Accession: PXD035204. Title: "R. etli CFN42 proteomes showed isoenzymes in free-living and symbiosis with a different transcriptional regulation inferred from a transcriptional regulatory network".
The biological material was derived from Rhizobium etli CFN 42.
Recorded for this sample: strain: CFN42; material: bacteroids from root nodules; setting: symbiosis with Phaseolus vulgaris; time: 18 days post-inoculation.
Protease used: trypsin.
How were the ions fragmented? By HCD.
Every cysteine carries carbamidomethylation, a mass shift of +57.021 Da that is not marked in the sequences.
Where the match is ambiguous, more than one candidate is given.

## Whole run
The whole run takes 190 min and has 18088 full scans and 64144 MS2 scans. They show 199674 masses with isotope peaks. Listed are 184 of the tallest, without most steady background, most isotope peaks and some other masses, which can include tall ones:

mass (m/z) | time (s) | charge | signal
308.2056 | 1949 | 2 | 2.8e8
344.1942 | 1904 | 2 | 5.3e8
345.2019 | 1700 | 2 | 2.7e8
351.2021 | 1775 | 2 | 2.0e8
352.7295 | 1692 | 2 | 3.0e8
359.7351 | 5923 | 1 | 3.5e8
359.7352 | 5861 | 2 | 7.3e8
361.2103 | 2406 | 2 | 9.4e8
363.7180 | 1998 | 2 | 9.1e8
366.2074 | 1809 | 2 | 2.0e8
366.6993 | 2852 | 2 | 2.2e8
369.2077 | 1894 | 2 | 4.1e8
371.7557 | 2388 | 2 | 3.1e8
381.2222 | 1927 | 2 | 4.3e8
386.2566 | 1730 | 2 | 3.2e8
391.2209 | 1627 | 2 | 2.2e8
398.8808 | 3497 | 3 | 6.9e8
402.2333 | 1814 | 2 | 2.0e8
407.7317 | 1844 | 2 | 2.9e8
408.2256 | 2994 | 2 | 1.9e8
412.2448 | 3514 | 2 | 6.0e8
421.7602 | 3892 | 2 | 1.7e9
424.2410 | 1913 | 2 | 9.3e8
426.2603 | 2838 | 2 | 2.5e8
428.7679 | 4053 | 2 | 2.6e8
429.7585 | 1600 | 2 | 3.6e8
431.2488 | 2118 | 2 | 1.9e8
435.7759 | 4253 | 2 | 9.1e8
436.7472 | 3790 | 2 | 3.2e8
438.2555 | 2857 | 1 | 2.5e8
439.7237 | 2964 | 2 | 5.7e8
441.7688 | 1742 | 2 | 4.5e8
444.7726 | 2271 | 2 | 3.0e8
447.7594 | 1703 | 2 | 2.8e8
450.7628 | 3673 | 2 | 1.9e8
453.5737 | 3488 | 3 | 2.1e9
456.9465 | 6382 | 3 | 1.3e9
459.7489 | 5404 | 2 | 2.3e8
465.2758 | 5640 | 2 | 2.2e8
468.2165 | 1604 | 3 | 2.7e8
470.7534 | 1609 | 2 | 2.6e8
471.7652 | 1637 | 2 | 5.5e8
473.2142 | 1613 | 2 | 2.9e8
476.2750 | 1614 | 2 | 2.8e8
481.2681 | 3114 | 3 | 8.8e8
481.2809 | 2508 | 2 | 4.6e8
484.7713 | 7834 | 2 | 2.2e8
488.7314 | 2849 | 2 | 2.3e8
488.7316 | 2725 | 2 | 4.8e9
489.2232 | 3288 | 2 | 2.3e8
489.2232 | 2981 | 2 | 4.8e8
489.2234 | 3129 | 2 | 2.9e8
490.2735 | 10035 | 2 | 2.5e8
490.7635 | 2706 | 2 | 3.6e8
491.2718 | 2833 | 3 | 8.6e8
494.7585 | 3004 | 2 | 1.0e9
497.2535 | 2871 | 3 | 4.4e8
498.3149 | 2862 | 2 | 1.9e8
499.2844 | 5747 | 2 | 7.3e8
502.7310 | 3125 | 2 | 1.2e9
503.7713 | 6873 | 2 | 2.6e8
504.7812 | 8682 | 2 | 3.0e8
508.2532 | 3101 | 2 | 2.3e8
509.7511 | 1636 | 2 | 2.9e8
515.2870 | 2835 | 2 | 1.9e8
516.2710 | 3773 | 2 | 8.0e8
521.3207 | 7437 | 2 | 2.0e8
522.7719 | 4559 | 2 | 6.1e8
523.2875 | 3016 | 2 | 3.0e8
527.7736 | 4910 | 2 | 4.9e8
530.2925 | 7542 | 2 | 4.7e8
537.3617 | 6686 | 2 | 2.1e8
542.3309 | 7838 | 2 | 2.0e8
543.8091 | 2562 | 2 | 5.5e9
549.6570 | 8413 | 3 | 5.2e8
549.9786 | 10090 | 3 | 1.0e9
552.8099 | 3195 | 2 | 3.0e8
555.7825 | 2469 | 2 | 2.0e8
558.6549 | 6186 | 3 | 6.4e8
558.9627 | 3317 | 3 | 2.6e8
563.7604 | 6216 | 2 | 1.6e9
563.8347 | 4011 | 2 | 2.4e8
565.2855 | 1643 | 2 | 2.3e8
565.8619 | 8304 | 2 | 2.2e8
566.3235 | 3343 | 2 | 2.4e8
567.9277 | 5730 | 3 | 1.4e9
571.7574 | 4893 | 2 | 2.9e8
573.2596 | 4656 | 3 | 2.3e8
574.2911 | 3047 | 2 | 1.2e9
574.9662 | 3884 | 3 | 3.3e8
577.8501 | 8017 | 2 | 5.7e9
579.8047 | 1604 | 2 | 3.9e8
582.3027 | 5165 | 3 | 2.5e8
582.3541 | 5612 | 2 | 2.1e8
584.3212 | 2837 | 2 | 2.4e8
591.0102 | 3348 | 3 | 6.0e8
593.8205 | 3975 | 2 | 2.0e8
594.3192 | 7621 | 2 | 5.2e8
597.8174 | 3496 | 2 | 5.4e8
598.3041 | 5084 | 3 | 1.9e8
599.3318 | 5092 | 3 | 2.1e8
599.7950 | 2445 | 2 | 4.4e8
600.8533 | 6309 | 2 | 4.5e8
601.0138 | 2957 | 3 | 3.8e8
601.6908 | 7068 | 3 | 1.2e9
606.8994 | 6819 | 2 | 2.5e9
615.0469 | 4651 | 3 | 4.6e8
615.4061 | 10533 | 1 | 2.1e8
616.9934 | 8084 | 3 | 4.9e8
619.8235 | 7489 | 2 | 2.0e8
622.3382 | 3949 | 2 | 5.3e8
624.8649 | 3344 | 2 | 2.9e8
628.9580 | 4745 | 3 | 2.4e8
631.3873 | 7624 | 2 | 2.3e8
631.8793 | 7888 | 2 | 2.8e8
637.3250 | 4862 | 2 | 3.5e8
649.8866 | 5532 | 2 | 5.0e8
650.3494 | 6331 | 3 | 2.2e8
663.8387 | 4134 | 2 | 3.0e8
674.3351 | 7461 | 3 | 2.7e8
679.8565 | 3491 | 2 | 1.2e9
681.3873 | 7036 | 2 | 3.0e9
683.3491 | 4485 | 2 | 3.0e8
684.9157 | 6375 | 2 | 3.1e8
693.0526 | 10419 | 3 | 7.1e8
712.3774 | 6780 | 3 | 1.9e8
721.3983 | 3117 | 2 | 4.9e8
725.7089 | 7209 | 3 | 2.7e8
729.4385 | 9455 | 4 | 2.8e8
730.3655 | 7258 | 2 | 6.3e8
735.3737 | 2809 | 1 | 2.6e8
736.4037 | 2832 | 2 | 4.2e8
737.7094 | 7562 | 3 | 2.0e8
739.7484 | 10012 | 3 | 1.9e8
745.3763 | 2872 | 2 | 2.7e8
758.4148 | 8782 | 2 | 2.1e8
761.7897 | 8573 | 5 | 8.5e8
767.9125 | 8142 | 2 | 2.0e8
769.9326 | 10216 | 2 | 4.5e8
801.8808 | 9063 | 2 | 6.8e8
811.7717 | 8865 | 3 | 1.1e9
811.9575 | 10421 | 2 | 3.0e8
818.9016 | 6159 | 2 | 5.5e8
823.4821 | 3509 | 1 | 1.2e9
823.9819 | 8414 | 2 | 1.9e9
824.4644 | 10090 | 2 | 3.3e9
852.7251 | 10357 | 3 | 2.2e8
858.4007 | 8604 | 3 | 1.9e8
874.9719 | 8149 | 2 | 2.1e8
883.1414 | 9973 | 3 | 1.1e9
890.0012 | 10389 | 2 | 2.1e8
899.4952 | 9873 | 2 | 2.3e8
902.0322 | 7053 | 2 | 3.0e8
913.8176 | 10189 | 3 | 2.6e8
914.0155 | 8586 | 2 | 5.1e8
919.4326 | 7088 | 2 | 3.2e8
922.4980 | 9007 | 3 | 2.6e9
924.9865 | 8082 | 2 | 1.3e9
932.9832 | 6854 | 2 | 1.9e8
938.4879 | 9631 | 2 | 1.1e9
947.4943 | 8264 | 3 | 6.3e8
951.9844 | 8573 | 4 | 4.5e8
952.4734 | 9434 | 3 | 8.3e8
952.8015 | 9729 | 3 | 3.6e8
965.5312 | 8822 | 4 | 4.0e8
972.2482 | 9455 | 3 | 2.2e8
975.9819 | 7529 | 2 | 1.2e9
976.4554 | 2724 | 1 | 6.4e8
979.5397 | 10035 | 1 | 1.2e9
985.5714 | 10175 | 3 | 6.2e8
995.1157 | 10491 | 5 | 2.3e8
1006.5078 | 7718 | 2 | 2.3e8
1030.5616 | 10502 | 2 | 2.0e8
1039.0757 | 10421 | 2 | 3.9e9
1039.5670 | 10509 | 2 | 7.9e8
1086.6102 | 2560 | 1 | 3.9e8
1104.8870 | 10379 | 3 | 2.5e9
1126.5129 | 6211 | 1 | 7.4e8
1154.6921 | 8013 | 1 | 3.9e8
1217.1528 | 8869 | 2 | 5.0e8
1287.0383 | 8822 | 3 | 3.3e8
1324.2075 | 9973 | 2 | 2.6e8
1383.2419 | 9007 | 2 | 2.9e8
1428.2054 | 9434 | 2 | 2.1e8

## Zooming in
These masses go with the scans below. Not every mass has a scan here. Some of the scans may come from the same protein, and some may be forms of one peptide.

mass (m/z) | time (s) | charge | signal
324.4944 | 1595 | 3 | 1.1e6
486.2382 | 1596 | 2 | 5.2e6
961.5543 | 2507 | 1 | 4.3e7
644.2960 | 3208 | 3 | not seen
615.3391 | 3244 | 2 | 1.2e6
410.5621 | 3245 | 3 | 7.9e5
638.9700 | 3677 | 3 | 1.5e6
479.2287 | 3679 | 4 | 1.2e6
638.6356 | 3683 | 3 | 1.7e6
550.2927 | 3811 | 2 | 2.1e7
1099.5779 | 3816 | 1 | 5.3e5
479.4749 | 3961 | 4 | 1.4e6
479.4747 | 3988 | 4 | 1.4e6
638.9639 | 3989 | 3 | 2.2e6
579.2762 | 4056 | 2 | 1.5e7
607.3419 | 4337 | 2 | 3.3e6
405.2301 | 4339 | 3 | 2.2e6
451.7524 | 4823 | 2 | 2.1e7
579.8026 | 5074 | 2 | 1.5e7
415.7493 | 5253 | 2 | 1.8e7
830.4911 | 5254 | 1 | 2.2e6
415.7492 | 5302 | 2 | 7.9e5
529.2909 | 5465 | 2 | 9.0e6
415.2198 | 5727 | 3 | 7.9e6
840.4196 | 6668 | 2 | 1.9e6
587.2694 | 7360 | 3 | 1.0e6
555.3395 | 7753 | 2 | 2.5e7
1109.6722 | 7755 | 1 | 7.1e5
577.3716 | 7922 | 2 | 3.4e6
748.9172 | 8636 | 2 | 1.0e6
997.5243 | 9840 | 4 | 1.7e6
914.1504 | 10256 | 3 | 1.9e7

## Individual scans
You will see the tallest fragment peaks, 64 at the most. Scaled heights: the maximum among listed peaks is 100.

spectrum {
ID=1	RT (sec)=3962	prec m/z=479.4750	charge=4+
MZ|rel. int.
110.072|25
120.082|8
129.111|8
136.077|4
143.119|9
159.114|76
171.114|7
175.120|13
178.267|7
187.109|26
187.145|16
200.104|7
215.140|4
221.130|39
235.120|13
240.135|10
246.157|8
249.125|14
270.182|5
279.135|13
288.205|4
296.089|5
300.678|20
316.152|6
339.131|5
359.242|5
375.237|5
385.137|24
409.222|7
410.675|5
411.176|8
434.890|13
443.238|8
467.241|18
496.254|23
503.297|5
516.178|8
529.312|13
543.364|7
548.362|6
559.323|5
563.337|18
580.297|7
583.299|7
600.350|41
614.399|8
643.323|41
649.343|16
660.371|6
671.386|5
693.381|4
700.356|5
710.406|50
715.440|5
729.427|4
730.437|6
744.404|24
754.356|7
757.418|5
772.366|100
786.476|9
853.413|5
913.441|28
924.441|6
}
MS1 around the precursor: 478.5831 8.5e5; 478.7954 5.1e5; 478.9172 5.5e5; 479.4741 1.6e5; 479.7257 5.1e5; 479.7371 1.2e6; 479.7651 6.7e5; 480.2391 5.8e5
Fragment matches:
y1 +R	175.12
y4 +NGP	443.24
y5 +H	580.30
y6 +L	693.38
y7 +C	853.41
y11++	583.30
y12+++ +H	434.89
y13++ +P	700.36
y13+++	467.24
b5	516.18
y12-NH3++	643.32
imm. H	110.07
Peptide call: MPN(+0.98)GDPHAAVACLHNGPR (95%)

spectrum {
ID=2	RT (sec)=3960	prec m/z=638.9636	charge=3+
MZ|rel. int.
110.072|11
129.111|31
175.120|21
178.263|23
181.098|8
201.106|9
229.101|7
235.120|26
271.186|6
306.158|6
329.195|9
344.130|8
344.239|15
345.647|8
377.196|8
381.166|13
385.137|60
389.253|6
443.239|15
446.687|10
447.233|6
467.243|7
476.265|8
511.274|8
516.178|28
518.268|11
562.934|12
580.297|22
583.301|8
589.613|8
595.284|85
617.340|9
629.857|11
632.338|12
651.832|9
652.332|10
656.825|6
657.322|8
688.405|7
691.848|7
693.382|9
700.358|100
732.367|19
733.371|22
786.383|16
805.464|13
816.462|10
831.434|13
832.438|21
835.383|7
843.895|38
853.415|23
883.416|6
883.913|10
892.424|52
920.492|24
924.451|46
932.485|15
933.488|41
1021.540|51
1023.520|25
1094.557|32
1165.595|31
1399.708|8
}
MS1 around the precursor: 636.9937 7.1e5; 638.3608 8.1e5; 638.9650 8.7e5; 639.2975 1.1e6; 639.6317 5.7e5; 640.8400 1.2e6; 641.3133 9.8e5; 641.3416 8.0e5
Same neutral mass as scan 1, at another charge and at about the same time. Recurring here: scan 1's b5, y1, y4, y5, y6, y7, y11++ and y13++.
Fragment matches:
y1 +R	175.12
y3 +GP	329.20
y4 +N	443.24
y5 +H	580.30
y6 +L	693.38
y7 +C	853.42
y8 +A	924.45
y9 +V	1023.52
y10 +A	1094.56
y11 +A	1165.60
y11++	583.30
y12++ +H	651.83
y13 +P	1399.71
y13++	700.36
y15++ +GD	786.38
y16++ +N(+0.98)	843.90
y16+++	562.93
y17++ +P	892.42
y17+++	595.28
b2 +MP	229.10
b3 +N(+0.98)	344.13
b5 +GD	516.18
b9++	446.69
y13-NH3++	691.85
y16-NH3++	835.38
y17-H2O++	883.42
y17-NH3++	883.91
a2	201.11
int. PH	235.12
int. PHA	306.16
int. PHAA	377.20
int. PN(+0.98)GD	385.14
int. PHAAV	476.27
imm. H	110.07
y12++ 13C	652.33
Peptide call: MPN(+0.98)GDPHAAVACLHNGPR (99%)

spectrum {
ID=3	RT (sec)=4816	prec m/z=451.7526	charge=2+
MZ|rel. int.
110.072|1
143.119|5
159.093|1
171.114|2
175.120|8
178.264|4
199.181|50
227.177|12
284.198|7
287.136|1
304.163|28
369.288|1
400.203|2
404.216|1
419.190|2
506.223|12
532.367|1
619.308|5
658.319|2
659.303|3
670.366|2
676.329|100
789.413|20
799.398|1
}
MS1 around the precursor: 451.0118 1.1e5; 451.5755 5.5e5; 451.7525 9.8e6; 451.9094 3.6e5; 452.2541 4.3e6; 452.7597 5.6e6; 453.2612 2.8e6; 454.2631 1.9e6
Fragment matches:
y1 +R	175.12
y2 +E	304.16
y3 +D	419.19
y4 +S	506.22
y5 +L	619.31
y6 +G	676.33
y7 +L	789.41
b2 +LL	227.18
b3 +G	284.20
y2-NH3	287.14
y6-H2O	658.32
y6-NH3	659.30
a2	199.18
int. LG-CO	143.12
int. LG	171.11
Peptide call: LLGLSDER (60%); LLGISDER (40%)
I/L variants: identical fragment masses.

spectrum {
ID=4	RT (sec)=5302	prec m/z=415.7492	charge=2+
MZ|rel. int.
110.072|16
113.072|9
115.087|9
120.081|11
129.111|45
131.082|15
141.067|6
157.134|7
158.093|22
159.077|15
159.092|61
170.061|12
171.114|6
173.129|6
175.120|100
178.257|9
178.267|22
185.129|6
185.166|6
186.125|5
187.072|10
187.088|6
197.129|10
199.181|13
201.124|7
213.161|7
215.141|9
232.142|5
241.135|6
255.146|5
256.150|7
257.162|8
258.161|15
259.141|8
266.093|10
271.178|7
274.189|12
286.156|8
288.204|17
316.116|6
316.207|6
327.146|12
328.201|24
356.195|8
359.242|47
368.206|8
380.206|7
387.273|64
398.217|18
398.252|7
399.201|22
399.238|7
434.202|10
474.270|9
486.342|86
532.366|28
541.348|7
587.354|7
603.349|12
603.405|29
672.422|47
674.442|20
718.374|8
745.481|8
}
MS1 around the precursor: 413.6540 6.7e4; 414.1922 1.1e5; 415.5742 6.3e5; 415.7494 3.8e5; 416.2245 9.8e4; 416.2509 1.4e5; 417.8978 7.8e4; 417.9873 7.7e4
Fragment matches:
y1 +R	175.12
y2 +V	274.19
y3 +I	387.27
y4 +V	486.34
y5 +W	672.42
b2 +GT	159.08
y1-NH3	158.09
y2-NH3	257.16
y5-NH3++	328.20
b2-H2O	141.07
b3-H2O	327.15
a2	131.08
int. VI-CO	185.17
int. VI	213.16
int. WV-CO	258.16
int. WV	286.16
int. WVI	399.24
imm. W	159.09
Peptide call: GTWVIVR (99%)

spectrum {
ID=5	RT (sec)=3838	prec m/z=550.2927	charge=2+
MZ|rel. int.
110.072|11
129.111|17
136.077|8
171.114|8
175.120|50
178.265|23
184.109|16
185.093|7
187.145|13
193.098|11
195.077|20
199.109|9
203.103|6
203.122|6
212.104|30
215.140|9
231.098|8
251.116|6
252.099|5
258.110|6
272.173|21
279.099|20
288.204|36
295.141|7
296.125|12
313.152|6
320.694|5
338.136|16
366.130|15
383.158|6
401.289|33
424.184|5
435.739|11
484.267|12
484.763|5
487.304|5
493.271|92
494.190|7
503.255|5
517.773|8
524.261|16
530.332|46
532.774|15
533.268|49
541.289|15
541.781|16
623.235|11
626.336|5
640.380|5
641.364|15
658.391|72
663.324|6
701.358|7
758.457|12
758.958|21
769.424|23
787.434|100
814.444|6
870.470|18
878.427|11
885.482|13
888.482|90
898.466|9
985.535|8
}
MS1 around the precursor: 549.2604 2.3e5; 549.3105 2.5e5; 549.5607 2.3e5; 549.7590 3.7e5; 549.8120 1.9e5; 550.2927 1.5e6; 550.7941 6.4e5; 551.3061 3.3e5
Fragment matches:
y1 +R	175.12
y2 +L	288.20
y3 +L	401.29
y4 +E	530.33
y5 +Q	658.39
y6 +E	787.43
y7 +T	888.48
y8 +P	985.54
y8++	493.27
b2 +NP	212.10
b3 +T	313.15
y5-H2O	640.38
y5-NH3	641.36
y5-H2O++	320.69
y6-H2O	769.42
y7-H2O	870.47
y7-H2O++	435.74
y8-H2O++	484.27
y8-NH3++	484.76
b2-NH3	195.08
b3-H2O	295.14
b3-NH3	296.13
b4-H2O	424.18
a2	184.11
prec-H2O++	541.29
prec-NH3++	541.78
int. PT-CO	171.11
int. PT	199.11
int. TE-CO	203.10
int. TE	231.10
int. EQ	258.11
Peptide call: NPTEQELLR (99%)

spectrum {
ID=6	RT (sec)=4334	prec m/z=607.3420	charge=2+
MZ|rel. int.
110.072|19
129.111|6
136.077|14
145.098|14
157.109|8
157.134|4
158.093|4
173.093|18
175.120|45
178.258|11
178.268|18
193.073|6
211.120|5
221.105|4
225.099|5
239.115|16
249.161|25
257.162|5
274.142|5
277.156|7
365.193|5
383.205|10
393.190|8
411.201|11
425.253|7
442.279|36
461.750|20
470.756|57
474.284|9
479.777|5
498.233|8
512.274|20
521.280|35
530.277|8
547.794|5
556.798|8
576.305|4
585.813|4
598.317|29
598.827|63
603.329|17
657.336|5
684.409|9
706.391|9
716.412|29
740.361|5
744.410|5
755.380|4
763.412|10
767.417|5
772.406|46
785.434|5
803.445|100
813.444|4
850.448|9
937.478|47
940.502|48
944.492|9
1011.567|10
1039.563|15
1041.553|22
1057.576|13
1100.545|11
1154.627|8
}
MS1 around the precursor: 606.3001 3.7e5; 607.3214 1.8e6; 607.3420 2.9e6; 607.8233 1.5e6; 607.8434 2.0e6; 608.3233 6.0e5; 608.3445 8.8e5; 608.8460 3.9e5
Fragment matches:
y1 +R	175.12
y4 +PAV	442.28
y6 +LE	684.41
y7 +E	813.44
y8 +M	944.49
y9 +I	1057.58
b4	530.28
b6 +LE	772.41
b8 +PA	940.50
b8++	470.76
b9 +V	1039.56
y1-H2O	157.11
y1-NH3	158.09
y2-NH3	257.16
y4-NH3	425.25
y5-H2O++	277.16
b4-H2O	512.27
b6-NH3	755.38
b8-H2O++	461.75
a6	744.41
a9	1011.57
prec-NH3++	598.83
Peptide call: RIMELEPAVR (99%)
Probably mixed in: TATHSIEWLR [z=2] - b2 173.09, b3 274.14, b4 411.20, y3 474.28, b5 498.23, y4 603.33, y5 716.41, b7 740.36, y6 803.45, y8 1041.55

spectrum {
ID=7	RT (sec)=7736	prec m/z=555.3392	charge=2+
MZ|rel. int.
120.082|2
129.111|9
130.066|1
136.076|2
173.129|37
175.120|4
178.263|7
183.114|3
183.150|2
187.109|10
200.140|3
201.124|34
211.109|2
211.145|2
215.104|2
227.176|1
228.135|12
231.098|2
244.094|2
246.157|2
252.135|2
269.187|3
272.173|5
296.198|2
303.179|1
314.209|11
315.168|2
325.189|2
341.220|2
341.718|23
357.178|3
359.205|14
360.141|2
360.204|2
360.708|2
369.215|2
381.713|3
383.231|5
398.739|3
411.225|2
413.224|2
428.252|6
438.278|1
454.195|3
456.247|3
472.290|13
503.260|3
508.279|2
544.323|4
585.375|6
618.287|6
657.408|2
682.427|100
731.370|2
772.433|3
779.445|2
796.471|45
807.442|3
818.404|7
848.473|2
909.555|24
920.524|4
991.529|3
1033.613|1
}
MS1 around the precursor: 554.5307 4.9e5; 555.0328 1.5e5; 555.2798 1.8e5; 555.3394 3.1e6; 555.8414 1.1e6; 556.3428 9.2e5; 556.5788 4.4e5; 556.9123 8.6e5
Fragment matches:
y1 +R	175.12
y2 +P	272.17
y3 +S	359.21
y4 +L	472.29
y5 +L	585.38
y6 +P	682.43
y6++	341.72
y7 +N	796.47
y7++	398.74
y8 +L	909.56
b2 +SL	201.12
b3 +L	314.21
b4 +N	428.25
y7-NH3	779.45
b2-H2O	183.11
b3-H2O	296.20
b4-NH3	411.23
b5-NH3	508.28
a2	173.13
int. PL-CO	183.15
int. LN-CO	200.14
int. PL	211.15
int. LL	227.18
int. LN	228.14
int. LNP	325.19
int. LLN	341.22
Peptide call: SLLNPLLSPR (99%)

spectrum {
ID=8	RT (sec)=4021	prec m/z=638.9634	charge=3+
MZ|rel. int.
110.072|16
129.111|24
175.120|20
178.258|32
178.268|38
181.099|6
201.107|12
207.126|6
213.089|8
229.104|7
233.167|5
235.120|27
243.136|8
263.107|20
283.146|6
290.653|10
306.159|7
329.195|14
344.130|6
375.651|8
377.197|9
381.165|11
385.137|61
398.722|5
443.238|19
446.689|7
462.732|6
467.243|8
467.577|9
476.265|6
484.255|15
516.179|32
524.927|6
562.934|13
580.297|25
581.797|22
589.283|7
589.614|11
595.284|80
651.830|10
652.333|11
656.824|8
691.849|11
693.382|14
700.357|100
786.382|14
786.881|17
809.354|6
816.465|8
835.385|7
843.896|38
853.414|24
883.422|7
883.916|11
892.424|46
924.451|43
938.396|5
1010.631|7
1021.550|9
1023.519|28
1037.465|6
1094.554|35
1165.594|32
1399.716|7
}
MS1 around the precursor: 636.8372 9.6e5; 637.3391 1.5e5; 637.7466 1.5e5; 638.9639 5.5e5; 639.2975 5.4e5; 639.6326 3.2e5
Same precursor as scan 2. Recurring here: that scan's y12++, y13, y13++, y15++, y16++, y16+++, y17++ and y17+++.
Fragment matches:
y1 +R	175.12
y3 +GP	329.20
y4 +N	443.24
y5 +H	580.30
y5++	290.65
y6 +L	693.38
y7 +C	853.41
y8 +A	924.45
y8++	462.73
y9 +V	1023.52
y10 +A	1094.55
y11 +A	1165.59
y12++ +H	651.83
y13 +P	1399.72
y13++	700.36
y15++ +GD	786.38
y16++ +N(+0.98)	843.90
y16+++	562.93
y17++ +P	892.42
y17+++	595.28
b2 +MP	229.10
b3 +N(+0.98)	344.13
b5 +GD	516.18
b7++ +PH	375.65
b9++ +AA	446.69
y13-NH3++	691.85
y16-NH3++	835.39
y17-H2O++	883.42
y17-NH3++	883.92
a2	201.11
int. PH-CO	207.13
int. PN(+0.98)	213.09
int. PH	235.12
int. PHA	306.16
int. PHAA	377.20
int. PN(+0.98)GD	385.14
int. PHAAV	476.27
imm. H	110.07
y12++ 13C	652.33
y15++ 13C	786.88
Peptide call: MPN(+0.98)GDPHAAVACLHNGPR (99%)

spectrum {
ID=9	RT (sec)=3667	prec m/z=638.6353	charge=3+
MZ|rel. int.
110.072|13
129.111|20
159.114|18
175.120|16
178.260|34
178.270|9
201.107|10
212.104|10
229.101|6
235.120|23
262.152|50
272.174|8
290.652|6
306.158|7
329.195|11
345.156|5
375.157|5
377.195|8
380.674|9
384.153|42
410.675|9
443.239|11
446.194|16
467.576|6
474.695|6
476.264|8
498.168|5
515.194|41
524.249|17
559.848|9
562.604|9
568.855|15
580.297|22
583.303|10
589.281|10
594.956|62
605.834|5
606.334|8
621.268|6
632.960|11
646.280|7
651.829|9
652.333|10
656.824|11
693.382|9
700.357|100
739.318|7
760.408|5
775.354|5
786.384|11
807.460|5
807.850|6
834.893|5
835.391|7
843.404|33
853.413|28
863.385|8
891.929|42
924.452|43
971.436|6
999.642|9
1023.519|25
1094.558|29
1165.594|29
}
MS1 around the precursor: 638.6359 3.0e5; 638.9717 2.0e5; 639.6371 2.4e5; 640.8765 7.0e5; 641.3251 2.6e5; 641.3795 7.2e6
Against scan 8, this peptide measures about 0.98 Da lighter. Recurring here: scan 8's y7, y8, y9, y10, y11, y12++, y13++ and y15++. Shifted by that mass, divided by the ion's charge: scan 8's b5 to 515.19, b7++ to 375.16, b9++ to 446.19, y16++ to 843.40, y16+++ to 562.60.
Fragment matches:
y1 +R	175.12
y2 +P	272.17
y3 +G	329.20
y4 +N	443.24
y5 +H	580.30
y5++	290.65
y6 +L	693.38
y7 +C	853.41
y8 +A	924.45
y9 +V	1023.52
y10 +A	1094.56
y11 +A	1165.59
y11++	583.30
y12++ +H	651.83
y13++ +P	700.36
y15++ +GD	786.38
y16++ +N	843.40
y16+++	562.60
y17++ +P	891.93
y17+++	594.96
b2 +MP	229.10
b5 +NGD	515.19
b7++ +PH	375.16
b8++ +A	410.68
b9++ +A	446.19
y16-NH3++	834.89
b5-NH3	498.17
a2	201.11
prec-NH3+++	632.96
int. PN	212.10
int. PH	235.12
int. PHA	306.16
int. PHAA	377.20
int. PNGD	384.15
int. PHAAV	476.26
imm. H	110.07
y12++ 13C	652.33
y16-NH3++ 13C	835.39
Peptide call: MPNGDPHAAVACLHNGPR (99%)

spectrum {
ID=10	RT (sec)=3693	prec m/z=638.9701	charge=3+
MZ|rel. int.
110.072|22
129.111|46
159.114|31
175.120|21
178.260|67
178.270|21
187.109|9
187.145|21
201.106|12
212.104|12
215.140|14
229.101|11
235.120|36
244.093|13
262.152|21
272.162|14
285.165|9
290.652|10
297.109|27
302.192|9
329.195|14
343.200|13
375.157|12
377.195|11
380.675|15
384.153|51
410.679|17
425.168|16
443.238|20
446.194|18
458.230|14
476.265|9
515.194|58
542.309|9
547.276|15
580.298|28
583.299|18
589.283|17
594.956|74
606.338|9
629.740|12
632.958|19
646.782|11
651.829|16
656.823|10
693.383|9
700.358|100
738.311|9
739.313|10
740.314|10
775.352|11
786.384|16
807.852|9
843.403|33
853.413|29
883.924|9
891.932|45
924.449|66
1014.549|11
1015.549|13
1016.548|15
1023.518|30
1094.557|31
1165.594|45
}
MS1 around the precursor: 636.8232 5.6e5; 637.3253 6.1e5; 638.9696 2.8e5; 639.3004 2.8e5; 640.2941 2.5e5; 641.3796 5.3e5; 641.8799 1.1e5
Fragment matches:
y1 +R	175.12
y3 +GP	329.20
y4 +N	443.24
y5 +H	580.30
y5++	290.65
y6 +L	693.38
y7 +C	853.41
y8 +A	924.45
y9 +V	1023.52
y10 +A	1094.56
y11 +A	1165.59
y11++	583.30
y12++ +H	651.83
y13++ +P	700.36
y15++ +GD	786.38
y16++ +N	843.40
y17++ +P	891.93
y17+++	594.96
b2 +MP	229.10
b5 +NGD	515.19
b7++ +PH	375.16
b8++ +A	410.68
b9++ +A	446.19
a2	201.11
prec-NH3+++	632.96
int. PN	212.10
int. PH	235.12
int. PHAA	377.20
int. PNGD	384.15
int. PHAAV	476.27
imm. H	110.07
Peptide call: MPNGDPHAAVACLHNGPR selected as M+1 (99%)

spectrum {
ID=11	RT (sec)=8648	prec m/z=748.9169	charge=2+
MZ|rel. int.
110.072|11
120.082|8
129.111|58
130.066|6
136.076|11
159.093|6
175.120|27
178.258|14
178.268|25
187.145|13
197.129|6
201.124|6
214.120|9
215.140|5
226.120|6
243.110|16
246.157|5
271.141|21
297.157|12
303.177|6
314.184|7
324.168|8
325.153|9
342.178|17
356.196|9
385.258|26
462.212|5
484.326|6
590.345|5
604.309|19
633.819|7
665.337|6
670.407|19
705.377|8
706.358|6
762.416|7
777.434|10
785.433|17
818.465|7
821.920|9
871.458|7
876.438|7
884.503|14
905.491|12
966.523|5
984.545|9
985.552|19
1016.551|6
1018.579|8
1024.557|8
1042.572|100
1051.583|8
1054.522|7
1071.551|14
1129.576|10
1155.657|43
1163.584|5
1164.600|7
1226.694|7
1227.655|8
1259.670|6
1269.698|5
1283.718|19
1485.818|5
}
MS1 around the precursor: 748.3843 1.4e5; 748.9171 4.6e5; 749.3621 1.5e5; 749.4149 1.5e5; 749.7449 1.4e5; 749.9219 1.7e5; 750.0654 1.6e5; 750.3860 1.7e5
Fragment matches:
y1 +R	175.12
y3 +PI	385.26
y4 +V	484.33
y5 +W	670.41
y6 +D	785.43
y7 +V	884.50
y8 +T	985.55
y9 +G	1042.57
y10 +I	1155.66
y11 +A	1226.69
y12 +G	1283.72
b2 +VN	214.12
b3 +G	271.14
b4 +A	342.18
y9-H2O	1024.56
b4-H2O	324.17
b4-NH3	325.15
a4	314.18
int. VP	197.13
int. TV	201.12
int. NGA	243.11
int. NGAI	356.20
imm. W	159.09
Peptide call: VNGAIGTVDWVPIR (99%)

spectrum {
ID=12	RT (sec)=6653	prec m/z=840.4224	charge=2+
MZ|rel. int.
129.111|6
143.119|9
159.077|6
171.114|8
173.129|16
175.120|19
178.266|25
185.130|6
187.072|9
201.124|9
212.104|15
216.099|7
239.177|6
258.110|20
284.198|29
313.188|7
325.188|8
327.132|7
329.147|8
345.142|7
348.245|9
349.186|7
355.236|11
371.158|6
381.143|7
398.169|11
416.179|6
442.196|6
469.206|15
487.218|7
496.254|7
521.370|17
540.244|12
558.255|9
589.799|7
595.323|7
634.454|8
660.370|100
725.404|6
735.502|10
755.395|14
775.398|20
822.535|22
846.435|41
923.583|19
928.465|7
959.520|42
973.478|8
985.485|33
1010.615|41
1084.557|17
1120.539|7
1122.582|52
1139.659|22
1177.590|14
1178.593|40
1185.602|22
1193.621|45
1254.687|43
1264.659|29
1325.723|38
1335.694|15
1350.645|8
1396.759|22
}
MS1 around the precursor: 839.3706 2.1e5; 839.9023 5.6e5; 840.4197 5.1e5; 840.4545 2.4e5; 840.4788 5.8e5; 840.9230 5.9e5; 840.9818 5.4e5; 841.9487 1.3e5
Fragment matches:
y1 +R	175.12
y3 +SS	349.19
y6 +PTL	660.37
y7 +D	775.40
y8 +A	846.44
y9 +L	959.52
y10 +Y	1122.58
y11 +A	1193.62
y12 +A	1264.66
y13 +A	1335.69
b2 +SA	159.08
b3 +G	216.10
b4 +E	345.14
b5 +A	416.18
b6 +A	487.22
b7 +A	558.26
b4-H2O	327.13
b5-H2O	398.17
b6-H2O	469.21
b7-H2O	540.24
int. LS-CO	173.13
int. LA	185.13
int. GE	187.07
int. LS	201.12
int. AGE	258.11
int. AGEA	329.15
Peptide call: SAGEAAAYLADPTLSSR (99%)

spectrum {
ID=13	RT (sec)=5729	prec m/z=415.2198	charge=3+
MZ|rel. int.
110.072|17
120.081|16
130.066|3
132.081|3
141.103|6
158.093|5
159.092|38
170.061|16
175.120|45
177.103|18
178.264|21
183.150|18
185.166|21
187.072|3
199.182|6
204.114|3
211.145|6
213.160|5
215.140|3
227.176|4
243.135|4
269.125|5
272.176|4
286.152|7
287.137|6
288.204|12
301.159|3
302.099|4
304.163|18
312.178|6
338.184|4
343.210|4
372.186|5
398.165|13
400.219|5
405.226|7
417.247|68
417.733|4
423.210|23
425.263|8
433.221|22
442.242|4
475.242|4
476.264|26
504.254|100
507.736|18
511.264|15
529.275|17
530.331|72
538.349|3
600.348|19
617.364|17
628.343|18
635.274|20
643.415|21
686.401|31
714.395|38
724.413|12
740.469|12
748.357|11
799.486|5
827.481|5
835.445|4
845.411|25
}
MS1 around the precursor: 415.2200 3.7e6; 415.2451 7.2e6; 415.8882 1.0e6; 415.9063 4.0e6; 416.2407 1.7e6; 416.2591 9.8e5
Fragment matches:
y1 +R	175.12
y2 +Y	338.18
y3 +H	475.24
y4 +C	635.27
y5 +I	748.36
y6 +P	845.41
y6++	423.21
b2 +VL	213.16
y1-NH3	158.09
y7-NH3++	507.74
a2	185.17
imm. H	110.07
imm. W	159.09
Peptide call: VLWPICHYR (99%)
Probably mixed in: REFAPLIIER [z=3] - b2 286.15, y2 304.16, y3 417.25, b3 433.22, b4 504.25, y4 530.33, y5 643.42, b6 714.40, y6 740.47, b7 827.48

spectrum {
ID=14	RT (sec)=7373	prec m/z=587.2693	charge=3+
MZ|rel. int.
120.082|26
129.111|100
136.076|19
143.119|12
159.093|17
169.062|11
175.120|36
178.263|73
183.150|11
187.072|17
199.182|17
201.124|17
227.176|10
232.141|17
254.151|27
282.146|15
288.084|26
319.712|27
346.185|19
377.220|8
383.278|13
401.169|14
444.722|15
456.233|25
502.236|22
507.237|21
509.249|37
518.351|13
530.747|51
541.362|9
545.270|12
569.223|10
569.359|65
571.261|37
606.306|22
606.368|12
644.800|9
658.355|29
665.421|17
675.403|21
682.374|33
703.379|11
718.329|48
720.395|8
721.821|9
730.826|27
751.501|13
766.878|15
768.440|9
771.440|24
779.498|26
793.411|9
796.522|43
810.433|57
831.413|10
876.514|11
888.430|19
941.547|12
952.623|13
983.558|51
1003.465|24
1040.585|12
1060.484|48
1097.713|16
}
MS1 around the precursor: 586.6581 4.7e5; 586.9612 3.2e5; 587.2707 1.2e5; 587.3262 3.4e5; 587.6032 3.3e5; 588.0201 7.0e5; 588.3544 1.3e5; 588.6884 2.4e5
Fragment matches:
y1 +R	175.12
y2 +G	232.14
y4 +SH	456.23
y5 +D	571.26
y6 +F	718.33
y7 +L	831.41
y8 +G	888.43
y8++	444.72
y9 +N(+0.98)	1003.47
y9++	502.24
y10 +G	1060.48
y10++	530.75
y12++ +DL	644.80
y14++ +GD	730.83
b2 +EG	187.07
y14-H2O++	721.82
b2-H2O	169.06
b3-H2O	282.15
b6-H2O	569.22
int. GDD	288.08
int. IGDD	401.17
imm. F	120.08
Peptide call: EGIGDDLGN(+0.98)GLFDSHGR (99%)

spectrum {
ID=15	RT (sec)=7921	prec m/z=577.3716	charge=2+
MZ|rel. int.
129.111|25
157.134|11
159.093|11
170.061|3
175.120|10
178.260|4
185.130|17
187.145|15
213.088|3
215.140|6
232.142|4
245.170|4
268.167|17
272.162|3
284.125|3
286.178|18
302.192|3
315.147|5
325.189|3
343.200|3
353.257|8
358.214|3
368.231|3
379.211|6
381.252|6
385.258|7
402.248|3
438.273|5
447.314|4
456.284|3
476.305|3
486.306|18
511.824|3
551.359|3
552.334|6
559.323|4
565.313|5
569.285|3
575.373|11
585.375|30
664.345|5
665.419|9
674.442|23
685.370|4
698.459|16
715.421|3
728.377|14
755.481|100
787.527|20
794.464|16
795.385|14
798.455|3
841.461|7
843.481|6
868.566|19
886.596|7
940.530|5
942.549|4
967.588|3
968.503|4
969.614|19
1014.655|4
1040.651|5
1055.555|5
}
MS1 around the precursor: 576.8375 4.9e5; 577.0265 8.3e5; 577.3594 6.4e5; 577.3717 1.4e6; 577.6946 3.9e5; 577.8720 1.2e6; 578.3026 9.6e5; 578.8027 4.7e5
Fragment matches:
y1 +R	175.12
y3 +PL	385.26
y4 +T	486.31
y5 +V	585.38
y6 +L	698.46
y7 +G	755.48
y8 +I	868.57
y9 +T	969.61
y10 +A	1040.65
b2 +LA	185.13
b3 +T	286.18
b5 +IG	456.28
y3-NH3	368.23
y9-H2O++	476.31
y10-H2O++	511.82
b3-H2O	268.17
b4-H2O	381.25
b5-H2O	438.27
b6-H2O	551.36
a2	157.13
int. TI-CO	187.15
int. TI	215.14
int. TIG	272.16
int. ATIG	343.20
Peptide call: LATIGLVTPLR (99%)
Probably mixed in: AGWLYYVAGR [z=2] - y2 232.14, b3 315.15, y4 402.25, y5 565.31, y6 728.38, y7 841.46

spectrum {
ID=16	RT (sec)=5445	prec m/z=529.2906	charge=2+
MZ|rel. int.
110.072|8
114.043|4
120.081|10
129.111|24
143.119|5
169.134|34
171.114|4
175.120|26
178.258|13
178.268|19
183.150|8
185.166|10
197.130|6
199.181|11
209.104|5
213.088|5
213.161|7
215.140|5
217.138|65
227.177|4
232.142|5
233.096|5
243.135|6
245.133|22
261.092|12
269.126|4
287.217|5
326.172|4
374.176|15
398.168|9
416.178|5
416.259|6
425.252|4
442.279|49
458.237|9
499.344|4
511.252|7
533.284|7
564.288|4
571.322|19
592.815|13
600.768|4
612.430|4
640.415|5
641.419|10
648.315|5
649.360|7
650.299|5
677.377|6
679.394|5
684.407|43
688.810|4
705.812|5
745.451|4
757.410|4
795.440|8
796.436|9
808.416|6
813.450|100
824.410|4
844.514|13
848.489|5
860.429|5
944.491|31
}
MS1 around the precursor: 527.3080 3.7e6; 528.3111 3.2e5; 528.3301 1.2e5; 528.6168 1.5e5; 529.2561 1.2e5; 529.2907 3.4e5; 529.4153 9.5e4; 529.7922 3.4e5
Against scan 6, this peptide measures about 156.10 Da lighter. The peaks in common include scan 6's y1, y4, y6, y7 and y8. Shifted by that mass: that scan's b4 to 374.18 (b3 here).
Fragment matches:
y1 +R	175.12
y4 +PAV	442.28
y5 +E	571.32
y6 +L	684.41
y7 +E	813.45
y8 +M	944.49
b2 +IM	245.13
b3 +E	374.18
y4-NH3	425.25
y7-H2O	795.44
a2	217.14
int. AV-CO	143.12
int. AV	171.11
int. EL-CO	215.14
int. ME-CO	233.10
int. EL	243.14
int. ME	261.09
Peptide call: IMELEPAVR (99%)

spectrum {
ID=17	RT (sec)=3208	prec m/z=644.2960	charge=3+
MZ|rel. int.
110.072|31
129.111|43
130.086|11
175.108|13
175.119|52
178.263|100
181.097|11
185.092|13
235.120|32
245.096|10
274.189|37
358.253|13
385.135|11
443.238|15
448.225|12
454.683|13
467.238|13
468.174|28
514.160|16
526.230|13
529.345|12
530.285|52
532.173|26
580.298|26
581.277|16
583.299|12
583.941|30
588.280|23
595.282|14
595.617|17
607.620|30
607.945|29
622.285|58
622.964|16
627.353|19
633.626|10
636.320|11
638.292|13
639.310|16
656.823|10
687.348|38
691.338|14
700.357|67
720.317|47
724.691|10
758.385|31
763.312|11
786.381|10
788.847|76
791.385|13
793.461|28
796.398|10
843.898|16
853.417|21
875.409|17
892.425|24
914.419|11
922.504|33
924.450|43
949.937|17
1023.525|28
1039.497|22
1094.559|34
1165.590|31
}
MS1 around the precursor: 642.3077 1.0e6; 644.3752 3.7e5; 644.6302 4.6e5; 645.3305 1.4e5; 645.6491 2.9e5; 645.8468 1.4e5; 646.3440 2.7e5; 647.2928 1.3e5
Relative to scan 1, the neutral mass is about 16.00 Da heavier. Recurring here: scan 1's y1, y4, y5, y7, y11++ and y13++. Shifted by that mass: that scan's b5 to 532.17.
Fragment matches:
y1 +R	175.12
y4 +NGP	443.24
y5 +H	580.30
y7 +CL	853.42
y8 +A	924.45
y9 +V	1023.53
y10 +A	1094.56
y11 +A	1165.59
y11++	583.30
y13++ +PH	700.36
y15++ +GD	786.38
y16++ +N(+0.98)	843.90
y17++ +P	892.43
y17+++	595.28
b2 +M(+15.99)P	245.10
b5 +N(+0.98)GD	532.17
b9++	454.68
b2-CH4SO	181.10
b5-CH4SO	468.17
b5-H2O	514.16
prec-CH4SO+++	622.96
prec-H2O+++	638.29
int. PN(+0.98)GD	385.14
imm. H	110.07
y17+++ 13C	595.62
Peptide call: M(+15.99)PN(+0.98)GDPHAAVACLHNGPR (99%)

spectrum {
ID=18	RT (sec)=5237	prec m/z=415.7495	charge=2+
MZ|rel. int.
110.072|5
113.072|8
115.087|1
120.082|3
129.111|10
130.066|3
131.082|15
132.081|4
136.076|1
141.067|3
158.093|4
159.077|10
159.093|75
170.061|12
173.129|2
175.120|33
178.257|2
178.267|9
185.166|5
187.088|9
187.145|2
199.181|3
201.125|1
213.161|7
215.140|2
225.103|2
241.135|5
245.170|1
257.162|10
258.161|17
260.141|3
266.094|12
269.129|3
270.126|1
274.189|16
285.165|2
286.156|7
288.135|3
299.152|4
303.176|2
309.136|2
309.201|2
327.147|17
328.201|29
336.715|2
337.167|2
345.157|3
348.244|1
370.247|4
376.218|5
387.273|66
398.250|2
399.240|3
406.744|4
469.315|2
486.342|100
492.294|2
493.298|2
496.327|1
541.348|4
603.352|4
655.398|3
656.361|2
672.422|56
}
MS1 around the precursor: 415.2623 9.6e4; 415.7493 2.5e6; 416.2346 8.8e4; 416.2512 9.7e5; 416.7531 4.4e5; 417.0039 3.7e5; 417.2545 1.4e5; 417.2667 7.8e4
Same precursor as scan 4. The peaks in common include scan 4's b2, y1, y2, y3, y4 and y5.
Fragment matches:
y1 +R	175.12
y2 +V	274.19
y3 +I	387.27
y4 +V	486.34
y5 +W	672.42
y5++	336.72
b2 +GT	159.08
b3 +W	345.16
y1-NH3	158.09
y2-NH3	257.16
y3-NH3	370.25
y4-NH3	469.32
y5-NH3	655.40
y5-NH3++	328.20
b2-H2O	141.07
b3-H2O	327.15
a2	131.08
prec-H2O++	406.74
int. VI-CO	185.17
int. VI	213.16
int. WV-CO	258.16
int. TW-CO	260.14
int. TW-H2O	270.13
int. WV	286.16
int. TW	288.14
int. WVI	399.24
imm. W	159.09
Peptide call: GTWVIVR (99%)

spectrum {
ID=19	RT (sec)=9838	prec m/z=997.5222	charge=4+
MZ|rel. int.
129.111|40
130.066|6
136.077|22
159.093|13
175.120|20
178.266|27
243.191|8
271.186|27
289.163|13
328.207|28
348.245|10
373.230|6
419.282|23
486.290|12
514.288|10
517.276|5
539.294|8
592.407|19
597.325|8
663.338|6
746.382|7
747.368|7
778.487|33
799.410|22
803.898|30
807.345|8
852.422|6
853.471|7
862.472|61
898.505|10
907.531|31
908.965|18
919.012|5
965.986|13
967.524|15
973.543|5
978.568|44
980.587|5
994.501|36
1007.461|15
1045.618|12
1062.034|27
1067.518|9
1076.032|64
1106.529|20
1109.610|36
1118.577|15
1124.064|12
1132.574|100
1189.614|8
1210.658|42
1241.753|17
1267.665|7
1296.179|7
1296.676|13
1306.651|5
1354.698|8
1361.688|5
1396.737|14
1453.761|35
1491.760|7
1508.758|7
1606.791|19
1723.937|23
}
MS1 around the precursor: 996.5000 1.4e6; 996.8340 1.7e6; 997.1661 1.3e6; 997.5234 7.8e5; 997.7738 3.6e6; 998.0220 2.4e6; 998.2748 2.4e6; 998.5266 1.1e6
Fragment matches: nothing assigned
Peptide call: unidentified

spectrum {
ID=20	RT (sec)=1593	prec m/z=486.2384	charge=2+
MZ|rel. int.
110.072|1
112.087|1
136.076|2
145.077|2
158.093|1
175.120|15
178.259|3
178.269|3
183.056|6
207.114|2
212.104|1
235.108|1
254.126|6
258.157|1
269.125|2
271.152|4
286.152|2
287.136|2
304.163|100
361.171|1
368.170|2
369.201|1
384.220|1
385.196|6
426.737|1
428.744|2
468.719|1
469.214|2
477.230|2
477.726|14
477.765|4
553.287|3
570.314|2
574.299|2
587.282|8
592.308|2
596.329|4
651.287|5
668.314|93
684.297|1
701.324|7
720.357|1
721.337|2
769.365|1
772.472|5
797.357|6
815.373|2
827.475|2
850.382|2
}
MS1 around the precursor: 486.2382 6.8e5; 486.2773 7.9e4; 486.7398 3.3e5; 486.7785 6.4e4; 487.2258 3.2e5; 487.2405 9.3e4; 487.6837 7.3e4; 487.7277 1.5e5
Fragment matches:
y1 +R	175.12
y2 +E	304.16
y5 +PAD	587.28
y6 +N	701.32
b2 +NR	271.15
b3 +N	385.20
b5 +PA	553.29
b6 +D	668.31
b7 +E	797.36
y1-NH3	158.09
y2-H2O	286.15
y2-NH3	287.14
y6-NH3	684.30
b2-NH3	254.13
b3-NH3	368.17
b6-NH3	651.29
a7	769.37
prec-H2O++	477.23
prec-NH3++	477.73
int. NP	212.10
imm. R-NH3	112.09
Peptide call: NRNPADER (99%)

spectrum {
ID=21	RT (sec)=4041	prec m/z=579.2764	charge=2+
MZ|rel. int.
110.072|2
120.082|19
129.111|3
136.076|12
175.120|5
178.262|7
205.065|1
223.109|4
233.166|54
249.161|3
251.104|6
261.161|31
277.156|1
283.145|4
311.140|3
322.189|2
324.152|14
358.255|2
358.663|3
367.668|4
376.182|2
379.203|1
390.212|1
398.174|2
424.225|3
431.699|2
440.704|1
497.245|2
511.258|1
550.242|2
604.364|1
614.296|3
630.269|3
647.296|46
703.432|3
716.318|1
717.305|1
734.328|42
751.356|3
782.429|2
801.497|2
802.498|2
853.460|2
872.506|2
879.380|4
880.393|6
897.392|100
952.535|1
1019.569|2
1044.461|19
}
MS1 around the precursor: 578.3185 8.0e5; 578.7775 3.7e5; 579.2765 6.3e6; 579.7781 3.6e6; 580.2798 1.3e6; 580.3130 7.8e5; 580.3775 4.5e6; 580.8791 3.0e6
Fragment matches:
y1 +R	175.12
y3 +NT	390.21
y4 +C	550.24
y5 +P	647.30
y5++	324.15
y6 +S	734.33
y6++	367.67
y7 +Y	897.39
y8 +F	1044.46
b2 +IF	261.16
b3 +Y	424.23
b4 +S	511.26
y5-NH3	630.27
y6-H2O	716.32
y6-NH3	717.31
y6-H2O++	358.66
y7-H2O	879.38
a2	233.17
int. YS-CO	223.11
int. YS	251.10
int. FY-CO	283.15
int. FY	311.14
int. FYS	398.17
imm. F	120.08
imm. Y	136.08
Peptide call: IFYSPCNTR (99%)

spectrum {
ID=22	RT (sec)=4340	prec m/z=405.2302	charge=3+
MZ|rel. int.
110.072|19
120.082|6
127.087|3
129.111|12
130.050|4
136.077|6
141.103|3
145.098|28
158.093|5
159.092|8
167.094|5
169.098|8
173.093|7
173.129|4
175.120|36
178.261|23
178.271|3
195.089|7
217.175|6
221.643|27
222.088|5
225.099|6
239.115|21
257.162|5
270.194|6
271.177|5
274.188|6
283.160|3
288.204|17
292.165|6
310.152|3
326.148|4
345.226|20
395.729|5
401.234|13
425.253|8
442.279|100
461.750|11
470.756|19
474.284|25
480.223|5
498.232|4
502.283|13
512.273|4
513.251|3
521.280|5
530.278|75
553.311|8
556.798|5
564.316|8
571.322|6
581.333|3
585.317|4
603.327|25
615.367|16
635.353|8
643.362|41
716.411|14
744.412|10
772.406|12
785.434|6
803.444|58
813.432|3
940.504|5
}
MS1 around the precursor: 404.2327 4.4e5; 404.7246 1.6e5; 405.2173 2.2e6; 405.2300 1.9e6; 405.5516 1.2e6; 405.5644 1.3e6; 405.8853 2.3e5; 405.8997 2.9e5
Same neutral mass as scan 6, at another charge and at about the same time. Shared peaks include scan 6's b4, b6, b8, b8++, y1 and y4.
Fragment matches:
y1 +R	175.12
y2 +V	274.19
y3 +A	345.23
y4 +P	442.28
y4++	221.64
y5 +E	571.32
b2 +RI	270.19
b3 +M	401.23
b4 +E	530.28
b5 +L	643.36
b6 +E	772.41
b8 +PA	940.50
b8++	470.76
y1-NH3	158.09
y2-NH3	257.16
y4-NH3	425.25
y5-H2O	553.31
b2-NH3++	127.09
b4-NH3	513.25
b8-H2O++	461.75
a4	502.28
a5	615.37
a6	744.41
int. PA-CO	141.10
int. PA	169.10
Peptide call: RIMELEPAVR (99%)
Probably mixed in: TATHSIEWLR [z=3] - b2 173.09, y2 288.20, y3 474.28, b5 498.23, y4 603.33, y5 716.41, y6 803.44

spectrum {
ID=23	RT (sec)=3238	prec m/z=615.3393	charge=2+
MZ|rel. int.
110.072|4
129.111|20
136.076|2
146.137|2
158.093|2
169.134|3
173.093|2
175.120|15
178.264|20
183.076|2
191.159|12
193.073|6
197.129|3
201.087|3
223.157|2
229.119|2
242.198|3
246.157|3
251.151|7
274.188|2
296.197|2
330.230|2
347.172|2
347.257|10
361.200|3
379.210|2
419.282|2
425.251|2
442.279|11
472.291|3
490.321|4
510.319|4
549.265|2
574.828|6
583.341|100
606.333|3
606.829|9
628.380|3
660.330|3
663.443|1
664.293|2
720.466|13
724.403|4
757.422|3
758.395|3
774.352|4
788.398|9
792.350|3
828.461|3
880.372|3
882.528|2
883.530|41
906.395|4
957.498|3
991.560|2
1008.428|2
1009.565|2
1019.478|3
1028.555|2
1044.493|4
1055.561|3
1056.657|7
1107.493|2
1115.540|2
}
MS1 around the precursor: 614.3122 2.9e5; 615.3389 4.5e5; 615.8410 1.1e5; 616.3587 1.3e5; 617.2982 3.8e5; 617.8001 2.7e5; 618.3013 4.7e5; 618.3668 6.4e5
Against scan 6, the neutral mass is about 15.99 Da heavier. The peaks in common include scan 6's y1 and y4. Moved by the same mass: that scan's b6 to 788.40, b9 to 1055.56.
Fragment matches:
y1 +R	175.12
y2 +V	274.19
y4 +PA	442.28
b6	788.40
b9 +PAV	1055.56
y1-NH3	158.09
y4-NH3	425.25
b6-CH4SO	724.40
b9-CH4SO	991.56
a2	242.20
prec-CH4SO++	583.34
prec-H2O++	606.33
prec-NH3++	606.83
Peptide call: RIM(+15.99)ELEPAVR (90%)

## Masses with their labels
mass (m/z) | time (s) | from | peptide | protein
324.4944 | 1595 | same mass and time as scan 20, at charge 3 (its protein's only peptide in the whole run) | NRNPADER | Probable transcriptional regulator protein, MarR family (Q2K6N9) (rests on one peptide)
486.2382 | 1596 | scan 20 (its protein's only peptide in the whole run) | NRNPADER | Probable transcriptional regulator protein, MarR family (Q2K6N9) (rests on one peptide)
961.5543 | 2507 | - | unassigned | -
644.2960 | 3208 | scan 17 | M(+15.99)PN(+0.98)GDPHAAVACLHNGPR | Cytochrome P450 monooxygenase protein (Q8KLB1)
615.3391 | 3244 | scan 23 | RIM(+15.99)ELEPAVR | Cytochrome P450 monooxygenase protein (Q8KLB1)
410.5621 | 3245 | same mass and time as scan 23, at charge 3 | RIM(+15.99)ELEPAVR | Cytochrome P450 monooxygenase protein (Q8KLB1)
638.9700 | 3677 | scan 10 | MPNGDPHAAVACLHNGPR selected as M+1 | Cytochrome P450 monooxygenase protein (Q8KLB1)
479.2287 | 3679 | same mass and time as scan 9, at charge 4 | MPNGDPHAAVACLHNGPR | Cytochrome P450 monooxygenase protein (Q8KLB1)
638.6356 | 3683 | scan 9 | MPNGDPHAAVACLHNGPR | Cytochrome P450 monooxygenase protein (Q8KLB1)
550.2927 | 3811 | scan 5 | NPTEQELLR | Cytochrome P450 monooxygenase protein (Q8KLB1)
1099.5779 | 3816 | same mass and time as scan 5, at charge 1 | NPTEQELLR | Cytochrome P450 monooxygenase protein (Q8KLB1)
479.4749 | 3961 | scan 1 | MPN(+0.98)GDPHAAVACLHNGPR | Cytochrome P450 monooxygenase protein (Q8KLB1)
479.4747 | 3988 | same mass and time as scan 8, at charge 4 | MPN(+0.98)GDPHAAVACLHNGPR | Cytochrome P450 monooxygenase protein (Q8KLB1)
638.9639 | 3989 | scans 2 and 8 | MPN(+0.98)GDPHAAVACLHNGPR | Cytochrome P450 monooxygenase protein (Q8KLB1)
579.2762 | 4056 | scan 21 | IFYSPCNTR | Cytochrome P450 monooxygenase protein (Q8KLB1)
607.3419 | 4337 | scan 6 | RIMELEPAVR | Cytochrome P450 monooxygenase protein (Q8KLB1)
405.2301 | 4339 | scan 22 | RIMELEPAVR | Cytochrome P450 monooxygenase protein (Q8KLB1)
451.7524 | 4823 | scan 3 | LLGLSDER (I or L uncertain) | Cytochrome P450 monooxygenase protein (Q8KLB1)
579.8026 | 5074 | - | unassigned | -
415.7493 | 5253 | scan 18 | GTWVIVR | Cytochrome P450 monooxygenase protein (Q8KLB1)
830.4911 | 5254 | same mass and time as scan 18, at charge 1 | GTWVIVR | Cytochrome P450 monooxygenase protein (Q8KLB1)
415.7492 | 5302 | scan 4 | GTWVIVR | Cytochrome P450 monooxygenase protein (Q8KLB1)
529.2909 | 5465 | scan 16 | IMELEPAVR | Cytochrome P450 monooxygenase protein (Q8KLB1)
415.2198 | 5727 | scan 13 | VLWPICHYR | otsAch
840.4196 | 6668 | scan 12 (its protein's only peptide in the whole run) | SAGEAAAYLADPTLSSR | Hypothetical conserved protein (Q2K0W1) (rests on one peptide)
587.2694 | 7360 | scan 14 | EGIGDDLGN(+0.98)GLFDSHGR | otsAch
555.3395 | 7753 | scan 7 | SLLNPLLSPR | Cytochrome P450 monooxygenase protein (Q8KLB1)
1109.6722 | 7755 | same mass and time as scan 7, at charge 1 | SLLNPLLSPR | Cytochrome P450 monooxygenase protein (Q8KLB1)
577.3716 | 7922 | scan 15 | LATIGLVTPLR | otsAch
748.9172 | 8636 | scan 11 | VNGAIGTVDWVPIR | otsAch
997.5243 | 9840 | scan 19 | unassigned | -
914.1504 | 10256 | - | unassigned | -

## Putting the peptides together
- Scans 1, 2, 3, 4, 5, 6, 7, 8, 9, 10, 16, 17, 18, 21, 22 and 23: 8 peptides of Cytochrome P450 monooxygenase protein (RHE_PD00215, Q8KLB1). These scans cover residues 120-146, 150-156, 202-221, 256-263 and 356-364 of its 496 residues.
- Scans 11, 13, 14 and 15: 4 peptides of Trehalose-6-phosphate synthase (otsAch, Q2KCY9). These scans cover residues 87-95, 204-220, 325-338 and 355-365 of its 468 residues.